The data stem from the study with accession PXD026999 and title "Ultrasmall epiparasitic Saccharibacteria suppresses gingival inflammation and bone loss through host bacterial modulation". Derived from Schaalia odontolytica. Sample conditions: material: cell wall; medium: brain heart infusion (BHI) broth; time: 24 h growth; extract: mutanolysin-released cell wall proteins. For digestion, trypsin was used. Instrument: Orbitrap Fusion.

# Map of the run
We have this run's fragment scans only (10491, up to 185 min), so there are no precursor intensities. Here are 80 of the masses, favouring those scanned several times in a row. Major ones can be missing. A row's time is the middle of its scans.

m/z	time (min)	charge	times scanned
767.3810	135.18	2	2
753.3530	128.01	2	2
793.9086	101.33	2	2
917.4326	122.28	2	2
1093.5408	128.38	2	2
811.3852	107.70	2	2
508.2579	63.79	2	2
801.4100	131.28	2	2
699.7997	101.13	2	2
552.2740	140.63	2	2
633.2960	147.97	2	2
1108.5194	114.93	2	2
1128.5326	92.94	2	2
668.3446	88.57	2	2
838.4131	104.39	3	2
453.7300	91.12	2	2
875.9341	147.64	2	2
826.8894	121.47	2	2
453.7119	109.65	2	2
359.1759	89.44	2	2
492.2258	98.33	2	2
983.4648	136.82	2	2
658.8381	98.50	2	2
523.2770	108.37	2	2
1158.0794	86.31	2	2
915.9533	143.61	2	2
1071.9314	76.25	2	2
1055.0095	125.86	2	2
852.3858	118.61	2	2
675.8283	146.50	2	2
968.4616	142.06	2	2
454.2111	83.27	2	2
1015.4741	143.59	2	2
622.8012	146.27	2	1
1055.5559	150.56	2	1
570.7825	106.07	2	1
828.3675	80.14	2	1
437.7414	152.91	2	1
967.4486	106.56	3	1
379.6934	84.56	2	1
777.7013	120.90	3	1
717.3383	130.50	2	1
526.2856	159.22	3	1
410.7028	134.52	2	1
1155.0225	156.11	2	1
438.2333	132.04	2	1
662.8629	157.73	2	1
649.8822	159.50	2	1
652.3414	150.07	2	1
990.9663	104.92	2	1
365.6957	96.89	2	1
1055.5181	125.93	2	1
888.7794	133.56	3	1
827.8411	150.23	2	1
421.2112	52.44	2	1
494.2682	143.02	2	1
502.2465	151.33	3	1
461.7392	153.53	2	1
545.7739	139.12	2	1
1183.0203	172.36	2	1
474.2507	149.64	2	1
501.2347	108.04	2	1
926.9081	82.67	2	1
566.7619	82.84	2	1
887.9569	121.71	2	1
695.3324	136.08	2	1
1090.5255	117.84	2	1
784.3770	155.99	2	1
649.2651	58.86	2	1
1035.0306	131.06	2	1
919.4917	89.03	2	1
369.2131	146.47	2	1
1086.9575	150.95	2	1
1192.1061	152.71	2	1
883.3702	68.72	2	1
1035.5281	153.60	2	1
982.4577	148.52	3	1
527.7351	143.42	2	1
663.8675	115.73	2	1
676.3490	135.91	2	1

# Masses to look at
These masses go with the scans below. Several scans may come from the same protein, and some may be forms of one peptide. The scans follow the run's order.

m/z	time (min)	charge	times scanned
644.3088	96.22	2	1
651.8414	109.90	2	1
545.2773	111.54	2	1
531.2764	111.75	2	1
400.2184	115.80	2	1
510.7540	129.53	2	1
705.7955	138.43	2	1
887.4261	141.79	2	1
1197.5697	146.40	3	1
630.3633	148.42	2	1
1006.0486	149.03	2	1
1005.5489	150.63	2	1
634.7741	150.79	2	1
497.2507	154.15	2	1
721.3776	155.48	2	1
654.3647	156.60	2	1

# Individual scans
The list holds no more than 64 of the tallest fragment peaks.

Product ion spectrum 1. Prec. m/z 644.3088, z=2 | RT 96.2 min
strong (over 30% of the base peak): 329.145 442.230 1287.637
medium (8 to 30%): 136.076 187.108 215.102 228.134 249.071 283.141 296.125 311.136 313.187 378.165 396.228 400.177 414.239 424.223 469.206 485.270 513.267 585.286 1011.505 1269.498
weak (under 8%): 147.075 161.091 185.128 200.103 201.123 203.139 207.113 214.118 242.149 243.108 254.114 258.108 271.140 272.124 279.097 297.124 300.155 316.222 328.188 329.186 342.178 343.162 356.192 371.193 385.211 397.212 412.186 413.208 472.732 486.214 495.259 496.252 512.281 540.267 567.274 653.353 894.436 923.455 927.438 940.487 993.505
ID: EVADAVINQVDD
Match confidence: fair
From: Transcriptional regulator (pdtaR, A0A0V8RQP2), if the peptide is right
Marked peaks: {"249.071": "y2", "300.155": "b3", "486.214": "b5", "585.286": "b6", "940.487": "b9", "567.274": "b6-18", "923.455": "b9-17", "201.123": "a2"}

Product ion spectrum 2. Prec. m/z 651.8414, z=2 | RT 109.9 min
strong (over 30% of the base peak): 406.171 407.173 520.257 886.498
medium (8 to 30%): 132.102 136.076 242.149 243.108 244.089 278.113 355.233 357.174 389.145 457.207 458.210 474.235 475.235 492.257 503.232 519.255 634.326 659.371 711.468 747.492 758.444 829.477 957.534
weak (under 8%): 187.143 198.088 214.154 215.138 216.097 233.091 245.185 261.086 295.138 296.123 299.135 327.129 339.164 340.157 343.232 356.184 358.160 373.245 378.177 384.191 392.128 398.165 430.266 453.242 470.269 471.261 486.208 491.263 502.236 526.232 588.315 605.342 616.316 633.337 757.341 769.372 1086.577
ID: GGTEAGAVTQSPVK isolated at M+1
Match confidence: firm
From: LacI family transcriptional regulator (APY09_04765, A0A0V8S001)
Marked peaks: {"343.232": "y3", "430.266": "y4", "659.371": "y6", "758.444": "y7", "829.477": "y8", "886.498": "y9", "957.534": "y10", "1086.577": "y11", "216.097": "b3", "470.269": "y10-18^2", "198.088": "b3-18", "327.129": "b4-18", "398.165": "b5-18"}

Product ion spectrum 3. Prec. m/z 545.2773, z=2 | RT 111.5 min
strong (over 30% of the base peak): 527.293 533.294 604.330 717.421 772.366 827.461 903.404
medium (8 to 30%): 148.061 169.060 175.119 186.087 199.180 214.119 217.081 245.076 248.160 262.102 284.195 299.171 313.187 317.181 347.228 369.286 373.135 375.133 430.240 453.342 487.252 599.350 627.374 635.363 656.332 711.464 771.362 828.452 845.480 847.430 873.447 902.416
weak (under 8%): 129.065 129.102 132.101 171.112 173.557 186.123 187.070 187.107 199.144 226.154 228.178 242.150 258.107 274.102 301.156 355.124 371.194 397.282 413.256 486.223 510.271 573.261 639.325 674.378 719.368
ID: DEQIAGEVTK
Match confidence: firm
From: LacI family transcriptional regulator (APY09_04765, A0A0V8S001)
Marked peaks: {"248.160": "y2", "347.228": "y3", "533.294": "y5", "604.330": "y6", "717.421": "y7", "845.480": "y8", "245.076": "b2", "373.135": "b3", "486.223": "b4", "129.102": "y1-18", "827.461": "y8-18", "828.452": "y8-17", "355.124": "b3-18", "217.081": "a2", "242.150": "internal IAG", "258.107": "internal AGE", "313.187": "internal QIA", "371.194": "internal EQI"}

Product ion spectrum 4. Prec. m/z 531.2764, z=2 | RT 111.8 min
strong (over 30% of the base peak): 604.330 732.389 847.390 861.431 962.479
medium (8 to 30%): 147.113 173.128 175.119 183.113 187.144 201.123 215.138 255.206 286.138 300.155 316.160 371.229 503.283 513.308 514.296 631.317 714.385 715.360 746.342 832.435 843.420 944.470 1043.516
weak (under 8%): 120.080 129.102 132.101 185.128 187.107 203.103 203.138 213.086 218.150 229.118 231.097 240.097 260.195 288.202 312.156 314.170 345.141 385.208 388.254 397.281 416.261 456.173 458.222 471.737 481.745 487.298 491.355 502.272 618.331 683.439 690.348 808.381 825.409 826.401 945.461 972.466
ID: VTEQTDQLK
Match confidence: firm
From: LacI family transcriptional regulator (APY09_04765, A0A0V8S001)
Marked peaks: {"147.113": "y1", "260.195": "y2", "388.254": "y3", "503.283": "y4", "604.330": "y5", "732.389": "y6", "861.431": "y7", "962.479": "y8", "481.745": "y8^2", "201.123": "b2", "458.222": "b4", "129.102": "y1-18", "371.229": "y3-17", "715.360": "y6-17", "843.420": "y7-18", "944.470": "y8-18", "945.461": "y8-17", "183.113": "b2-18", "312.156": "b3-18", "173.128": "a2", "203.103": "internal TE-28", "213.086": "internal TE-18", "231.097": "internal TE", "345.141": "internal QTD"}

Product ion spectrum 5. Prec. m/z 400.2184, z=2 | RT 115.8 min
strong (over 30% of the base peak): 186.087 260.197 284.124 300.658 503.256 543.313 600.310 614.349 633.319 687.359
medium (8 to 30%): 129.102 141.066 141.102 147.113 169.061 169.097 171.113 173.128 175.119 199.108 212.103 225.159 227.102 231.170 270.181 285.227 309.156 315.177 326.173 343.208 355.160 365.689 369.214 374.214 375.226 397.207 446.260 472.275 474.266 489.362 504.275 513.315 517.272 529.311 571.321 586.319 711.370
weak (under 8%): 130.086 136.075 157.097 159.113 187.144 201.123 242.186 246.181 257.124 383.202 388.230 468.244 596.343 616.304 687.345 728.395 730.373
ID: ANAPADLK
Match confidence: firm
From: LacI family transcriptional regulator (APY09_04765, A0A0V8S001)
Marked peaks: {"147.113": "y1", "260.197": "y2", "375.226": "y3", "446.260": "y4", "543.313": "y5", "614.349": "y6", "728.395": "y7", "186.087": "b2", "257.124": "b3", "129.102": "y1-18", "130.086": "y1-17", "242.186": "y2-18", "596.343": "y6-18", "711.370": "y7-17", "169.061": "b2-17", "284.124": "internal PAD", "355.160": "internal APAD", "397.207": "internal PADL"}

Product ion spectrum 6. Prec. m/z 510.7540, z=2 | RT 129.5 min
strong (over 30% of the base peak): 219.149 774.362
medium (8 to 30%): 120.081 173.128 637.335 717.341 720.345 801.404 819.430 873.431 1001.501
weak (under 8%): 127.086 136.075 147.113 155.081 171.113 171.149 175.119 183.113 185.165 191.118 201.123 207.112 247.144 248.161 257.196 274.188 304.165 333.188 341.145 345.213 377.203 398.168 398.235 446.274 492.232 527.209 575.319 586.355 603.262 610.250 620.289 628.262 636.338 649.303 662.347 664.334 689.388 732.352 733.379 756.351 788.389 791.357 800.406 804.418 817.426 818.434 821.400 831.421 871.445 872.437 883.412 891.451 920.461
ID: FVGPQDETK
Match confidence: firm
From: LacI family transcriptional regulator (APY09_04765, A0A0V8S001)
Marked peaks: {"147.113": "y1", "248.161": "y2", "377.203": "y3", "492.232": "y4", "620.289": "y5", "717.341": "y6", "774.362": "y7", "873.431": "y8", "247.144": "b2", "304.165": "b3", "603.262": "y5-17", "756.351": "y7-18", "219.149": "a2", "127.086": "internal GP-28", "155.081": "internal GP", "341.145": "internal PQD", "398.168": "internal GPQD", "120.081": "immonium F"}

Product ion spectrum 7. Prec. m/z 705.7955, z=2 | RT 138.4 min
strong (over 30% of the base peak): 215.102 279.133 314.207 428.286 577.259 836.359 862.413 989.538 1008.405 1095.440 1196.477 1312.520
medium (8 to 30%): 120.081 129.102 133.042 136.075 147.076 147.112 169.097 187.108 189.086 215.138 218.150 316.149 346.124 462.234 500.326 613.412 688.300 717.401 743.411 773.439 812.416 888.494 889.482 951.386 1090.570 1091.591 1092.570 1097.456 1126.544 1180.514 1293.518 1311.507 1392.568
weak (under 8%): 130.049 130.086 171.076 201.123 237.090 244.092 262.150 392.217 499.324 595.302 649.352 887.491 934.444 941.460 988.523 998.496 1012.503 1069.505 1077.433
ID: VDTSGDMQDWEK
Match confidence: firm
From: LacI family transcriptional regulator (APY09_04765, A0A0V8S001)
Marked peaks: {"147.112": "y1", "462.234": "y3", "577.259": "y4", "836.359": "y6", "951.386": "y7", "1008.405": "y8", "1095.440": "y9", "1196.477": "y10", "1311.507": "y11", "215.102": "b2", "316.149": "b3", "129.102": "y1-18", "130.086": "y1-17", "1077.433": "y9-18", "187.108": "a2", "171.076": "internal TS-18", "189.086": "internal TS", "244.092": "internal QD", "1312.520": "y11 isotope"}

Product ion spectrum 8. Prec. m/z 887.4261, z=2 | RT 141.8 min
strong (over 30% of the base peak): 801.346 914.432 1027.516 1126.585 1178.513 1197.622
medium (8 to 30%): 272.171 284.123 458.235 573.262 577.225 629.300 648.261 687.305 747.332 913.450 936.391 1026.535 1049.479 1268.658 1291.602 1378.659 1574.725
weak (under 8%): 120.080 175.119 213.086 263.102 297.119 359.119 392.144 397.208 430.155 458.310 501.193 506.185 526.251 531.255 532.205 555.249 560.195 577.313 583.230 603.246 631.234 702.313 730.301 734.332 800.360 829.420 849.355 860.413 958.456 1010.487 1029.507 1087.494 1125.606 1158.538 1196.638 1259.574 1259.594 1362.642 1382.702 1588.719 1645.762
ID: FDENAAVIINNN[+0.9840]GEPR
Match confidence: firm
From: Large ribosomal subunit protein uL14 (rplN, A0A0V8RY17)
Marked peaks: {"175.119": "y1", "272.171": "y2", "458.235": "y4", "573.262": "y5", "687.305": "y6", "801.346": "y7", "914.432": "y8", "1027.516": "y9", "1126.585": "y10", "1197.622": "y11", "1268.658": "y12", "1382.702": "y13", "263.102": "b2", "392.144": "b3", "506.185": "b4", "577.225": "b5", "648.261": "b6", "747.332": "b7", "860.413": "b8", "555.249": "y5-18", "1010.487": "y9-17", "560.195": "b5-17", "631.234": "b6-17", "730.301": "b7-17", "284.123": "internal GEP", "359.119": "internal DEN", "430.155": "internal DENA", "120.080": "immonium F"}

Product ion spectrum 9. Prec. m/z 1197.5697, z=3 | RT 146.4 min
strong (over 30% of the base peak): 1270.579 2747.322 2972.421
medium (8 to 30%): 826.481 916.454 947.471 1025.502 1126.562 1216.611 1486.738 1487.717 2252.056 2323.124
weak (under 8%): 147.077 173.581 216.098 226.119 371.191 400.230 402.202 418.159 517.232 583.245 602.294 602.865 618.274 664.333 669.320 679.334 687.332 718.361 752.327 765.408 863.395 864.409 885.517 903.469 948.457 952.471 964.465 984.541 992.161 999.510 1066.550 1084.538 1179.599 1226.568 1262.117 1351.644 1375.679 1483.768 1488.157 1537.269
ID: SSQDVTPQPQAQAPVEARPDSPTEASLDTADQPR isolated at M+1
Match confidence: good
From: Signal recognition particle receptor FtsY (ftsY, A0A0V8RT16)
Marked peaks: {"400.230": "y3", "687.332": "y6", "1487.717": "y14", "2252.056": "y21", "1126.562": "y21^2", "2323.124": "y22", "2747.322": "y26", "2972.421": "y28", "1486.738": "y28^2", "1537.269": "y29^2", "418.159": "b4", "517.232": "b5", "618.274": "b6", "669.320": "y6-18", "147.077": "a2", "216.098": "internal SQ", "226.119": "internal PQ"}

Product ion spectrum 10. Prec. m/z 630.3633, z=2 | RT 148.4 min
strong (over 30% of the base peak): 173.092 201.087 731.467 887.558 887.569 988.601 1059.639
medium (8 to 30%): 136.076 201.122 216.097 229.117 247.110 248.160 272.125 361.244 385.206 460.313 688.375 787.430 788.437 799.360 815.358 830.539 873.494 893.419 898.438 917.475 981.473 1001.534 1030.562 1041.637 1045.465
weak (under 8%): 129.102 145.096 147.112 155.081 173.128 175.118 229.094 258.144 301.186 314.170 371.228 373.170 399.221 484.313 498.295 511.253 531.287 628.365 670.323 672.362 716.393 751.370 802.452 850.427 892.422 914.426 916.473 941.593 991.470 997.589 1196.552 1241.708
ID: AEATGVTGIVLTK
Match confidence: firm
From: Signal recognition particle receptor FtsY (ftsY, A0A0V8RT16)
Marked peaks: {"147.112": "y1", "248.160": "y2", "361.244": "y3", "460.313": "y4", "731.467": "y7", "830.539": "y8", "887.558": "y9", "988.601": "y10", "1059.639": "y11", "201.087": "b2", "272.125": "b3", "373.170": "b4", "129.102": "y1-18", "1041.637": "y11-18", "511.253": "b6-18", "173.092": "a2", "173.128": "internal VT-28", "201.122": "internal VT", "258.144": "internal TGV", "371.228": "internal VTGI"}

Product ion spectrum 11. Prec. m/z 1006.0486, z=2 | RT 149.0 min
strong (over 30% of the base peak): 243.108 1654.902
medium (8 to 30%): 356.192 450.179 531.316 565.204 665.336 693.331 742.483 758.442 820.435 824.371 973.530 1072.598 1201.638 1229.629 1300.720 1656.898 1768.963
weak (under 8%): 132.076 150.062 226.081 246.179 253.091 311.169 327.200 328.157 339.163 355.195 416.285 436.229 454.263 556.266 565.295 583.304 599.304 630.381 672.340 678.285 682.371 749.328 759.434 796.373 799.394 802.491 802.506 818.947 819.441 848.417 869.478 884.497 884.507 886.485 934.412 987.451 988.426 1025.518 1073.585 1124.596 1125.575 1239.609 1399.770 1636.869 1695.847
ID: NQLPGTVVEVSEGAVNGIVK isolated at M+1
Match confidence: firm
From: Molybdenum-pterin-binding protein (CYJ22_05820, A0A2I1HZT5)
Marked peaks: {"246.179": "y2", "416.285": "y4", "886.485": "y9", "973.530": "y10", "1072.598": "y11", "1201.638": "y12", "1300.720": "y13", "1399.770": "y14", "1654.902": "y17", "884.497": "y18^2", "243.108": "b2", "356.192": "b3", "1124.596": "b11", "869.478": "y9-17", "1636.869": "y17-18", "818.947": "y17-18^2", "819.441": "y17-17^2", "226.081": "b2-17", "339.163": "b3-17", "355.195": "internal PGTV", "454.263": "internal PGTVV", "583.304": "internal PGTVVE"}

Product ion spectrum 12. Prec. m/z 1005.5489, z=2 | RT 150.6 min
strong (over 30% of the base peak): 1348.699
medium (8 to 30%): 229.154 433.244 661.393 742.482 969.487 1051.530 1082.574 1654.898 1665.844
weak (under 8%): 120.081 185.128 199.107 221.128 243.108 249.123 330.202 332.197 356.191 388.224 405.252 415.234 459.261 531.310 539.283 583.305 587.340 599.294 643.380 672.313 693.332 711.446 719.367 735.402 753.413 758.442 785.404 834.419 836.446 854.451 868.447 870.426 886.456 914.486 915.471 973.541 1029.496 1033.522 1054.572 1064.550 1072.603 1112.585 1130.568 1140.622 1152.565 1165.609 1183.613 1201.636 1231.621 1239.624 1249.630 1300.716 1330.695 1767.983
ID: NQLPGTVVEVSEGAVNGIVK
Match confidence: fair
From: Molybdenum-pterin-binding protein (CYJ22_05820, A0A2I1HZT5), if the peptide is right
Marked peaks: {"973.541": "y10", "1072.603": "y11", "1201.636": "y12", "1300.716": "y13", "1654.898": "y17", "1767.983": "y18", "243.108": "b2", "356.191": "b3", "229.154": "y2-17", "1054.572": "y11-18", "1183.613": "y12-18", "583.305": "internal PGTVVE"}

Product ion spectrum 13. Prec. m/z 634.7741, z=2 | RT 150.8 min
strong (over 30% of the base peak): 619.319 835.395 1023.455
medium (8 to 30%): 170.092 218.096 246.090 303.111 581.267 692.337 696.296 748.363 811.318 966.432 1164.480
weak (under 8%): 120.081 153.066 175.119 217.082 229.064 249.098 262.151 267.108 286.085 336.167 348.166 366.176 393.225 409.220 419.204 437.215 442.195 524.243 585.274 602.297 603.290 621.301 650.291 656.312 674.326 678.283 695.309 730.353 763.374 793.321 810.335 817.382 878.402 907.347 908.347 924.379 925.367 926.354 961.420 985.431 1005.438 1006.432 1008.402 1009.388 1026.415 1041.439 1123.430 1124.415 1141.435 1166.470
ID: NMGMSEPEAFR
Match confidence: firm
From: Transcriptional regulator (pdtaR, A0A0V8RQP2)
Marked peaks: {"175.119": "y1", "393.225": "y3", "619.319": "y5", "748.363": "y6", "835.395": "y7", "966.432": "y8", "1023.455": "y9", "246.090": "b2", "303.111": "b3", "602.297": "y5-17", "730.353": "y6-18", "817.382": "y7-18", "1005.438": "y9-18", "1006.432": "y9-17", "229.064": "b2-17", "286.085": "b3-17", "218.096": "a2", "217.082": "internal SE", "120.081": "immonium F"}

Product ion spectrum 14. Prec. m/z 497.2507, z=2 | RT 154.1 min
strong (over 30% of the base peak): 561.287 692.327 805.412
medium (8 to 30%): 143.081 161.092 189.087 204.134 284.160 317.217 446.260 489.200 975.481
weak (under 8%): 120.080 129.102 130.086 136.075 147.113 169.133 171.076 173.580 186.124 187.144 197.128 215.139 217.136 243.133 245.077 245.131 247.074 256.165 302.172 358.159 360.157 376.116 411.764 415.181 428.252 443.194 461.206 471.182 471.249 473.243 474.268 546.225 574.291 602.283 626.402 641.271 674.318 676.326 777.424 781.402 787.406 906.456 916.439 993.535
ID: STLMDELGK
Match confidence: firm
From: Signal recognition particle receptor FtsY (ftsY, A0A0V8RT16)
Marked peaks: {"147.113": "y1", "204.134": "y2", "317.217": "y3", "446.260": "y4", "561.287": "y5", "692.327": "y6", "805.412": "y7", "906.456": "y8", "189.087": "b2", "302.172": "b3", "129.102": "y1-18", "130.086": "y1-17", "186.124": "y2-18", "428.252": "y4-18", "674.318": "y6-18", "787.406": "y7-18", "171.076": "b2-18", "284.160": "b3-18", "161.092": "a2", "187.144": "internal TL-28", "197.128": "internal TL-18", "215.139": "internal TL", "217.136": "internal LM-28", "243.133": "internal EL", "245.077": "internal DE", "245.131": "internal LM", "247.074": "internal MD", "358.159": "internal DEL", "360.157": "internal LMD", "376.116": "internal MDE", "415.181": "internal DELG", "461.206": "internal TLMD", "489.200": "internal LMDE"}

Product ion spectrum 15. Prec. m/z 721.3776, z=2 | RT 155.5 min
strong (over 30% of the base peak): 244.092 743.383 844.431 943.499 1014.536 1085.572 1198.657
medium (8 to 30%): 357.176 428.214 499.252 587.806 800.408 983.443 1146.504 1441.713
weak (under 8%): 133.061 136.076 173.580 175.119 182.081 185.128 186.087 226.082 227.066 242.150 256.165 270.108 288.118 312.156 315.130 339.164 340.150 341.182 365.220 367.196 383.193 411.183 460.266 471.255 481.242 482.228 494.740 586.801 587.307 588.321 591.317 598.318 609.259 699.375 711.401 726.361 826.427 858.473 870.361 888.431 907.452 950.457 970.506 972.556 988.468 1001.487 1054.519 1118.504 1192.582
ID: DQLAAVTPGEWVR
Match confidence: firm
From: Preprotein translocase subunit YajC (FOC40_05665, A0A857A663)
Marked peaks: {"175.119": "y1", "460.266": "y3", "743.383": "y6", "844.431": "y7", "943.499": "y8", "1014.536": "y9", "1085.572": "y10", "1198.657": "y11", "244.092": "b2", "357.176": "b3", "428.214": "b4", "499.252": "b5", "598.318": "b6", "726.361": "y6-17", "826.427": "y7-18", "591.317": "y11-17^2", "226.082": "b2-18", "227.066": "b2-17", "339.164": "b3-18", "340.150": "b3-17", "411.183": "b4-17", "481.242": "b5-18", "482.228": "b5-17", "471.255": "a5", "185.128": "internal LA", "242.150": "internal QL", "256.165": "internal LAA"}

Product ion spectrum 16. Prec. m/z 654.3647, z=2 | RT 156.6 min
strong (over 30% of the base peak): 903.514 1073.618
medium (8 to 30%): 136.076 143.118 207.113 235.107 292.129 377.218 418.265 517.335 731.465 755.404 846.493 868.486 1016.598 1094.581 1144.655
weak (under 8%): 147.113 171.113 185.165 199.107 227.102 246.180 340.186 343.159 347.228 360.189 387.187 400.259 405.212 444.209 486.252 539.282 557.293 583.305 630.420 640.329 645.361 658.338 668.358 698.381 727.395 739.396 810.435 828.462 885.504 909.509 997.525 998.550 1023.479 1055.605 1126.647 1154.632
ID: YAGIGDTIVATVK
Match confidence: firm
From: Large ribosomal subunit protein uL14 (rplN, A0A0V8RY17)
Marked peaks: {"147.113": "y1", "246.180": "y2", "347.228": "y3", "418.265": "y4", "517.335": "y5", "630.420": "y6", "731.465": "y7", "846.493": "y8", "903.514": "y9", "1016.598": "y10", "1073.618": "y11", "1144.655": "y12", "235.107": "b2", "292.129": "b3", "405.212": "b4", "400.259": "y4-18", "885.504": "y9-18", "1055.605": "y11-18", "1126.647": "y12-18", "207.113": "a2", "377.218": "a4", "645.361": "prec-18^2", "143.118": "internal GI-28", "171.113": "internal GI", "343.159": "internal GIGD", "387.187": "internal IGDT", "136.076": "immonium Y"}

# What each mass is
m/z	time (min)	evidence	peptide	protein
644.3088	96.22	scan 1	EVADAVINQVDD (uncertain)	pdtaR, if the peptide is right
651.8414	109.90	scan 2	GGTEAGAVTQSPVK isolated at M+1	LacI family transcriptional regulator (A0A0V8S001)
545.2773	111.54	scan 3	DEQIAGEVTK	LacI family transcriptional regulator (A0A0V8S001)
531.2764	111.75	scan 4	VTEQTDQLK	LacI family transcriptional regulator (A0A0V8S001)
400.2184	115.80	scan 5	ANAPADLK	LacI family transcriptional regulator (A0A0V8S001)
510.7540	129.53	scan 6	FVGPQDETK	LacI family transcriptional regulator (A0A0V8S001)
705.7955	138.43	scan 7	VDTSGDMQDWEK	LacI family transcriptional regulator (A0A0V8S001)
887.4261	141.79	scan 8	FDENAAVIINNN[+0.9840]GEPR	rplN
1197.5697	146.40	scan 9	SSQDVTPQPQAQAPVEARPDSPTEASLDTADQPR isolated at M+1	ftsY
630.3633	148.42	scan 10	AEATGVTGIVLTK	ftsY
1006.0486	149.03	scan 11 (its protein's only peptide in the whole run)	NQLPGTVVEVSEGAVNGIVK isolated at M+1	Molybdenum-pterin-binding protein (A0A2I1HZT5) (rests on one peptide)
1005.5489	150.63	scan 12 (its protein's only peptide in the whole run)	NQLPGTVVEVSEGAVNGIVK (uncertain)	Molybdenum-pterin-binding protein (A0A2I1HZT5), if the peptide is right (rests on one peptide)
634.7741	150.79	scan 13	NMGMSEPEAFR	pdtaR
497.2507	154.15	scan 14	STLMDELGK	ftsY
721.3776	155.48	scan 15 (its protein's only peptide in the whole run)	DQLAAVTPGEWVR	Preprotein translocase subunit YajC (A0A857A663) (rests on one peptide)
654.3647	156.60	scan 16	YAGIGDTIVATVK	rplN

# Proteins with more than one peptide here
- Scans 2, 3, 4, 5, 6 and 7: 6 peptides of LacI family transcriptional regulator (APY09_04765, A0A0V8S001). These scans cover residues 48-59, 102-119, 220-227, 230-239 and 296-309 of its 354 residues.
- Scans 8 and 16: 2 peptides of Large ribosomal subunit protein uL14 (rplN, A0A0V8RY17). These scans cover residues 32-44 and 79-94 of its 122 residues.
- Scans 9, 10 and 14: 3 peptides of Signal recognition particle receptor FtsY (ftsY, A0A0V8RT16). These scans cover residues 38-71, 308-316 and 350-362 of its 413 residues.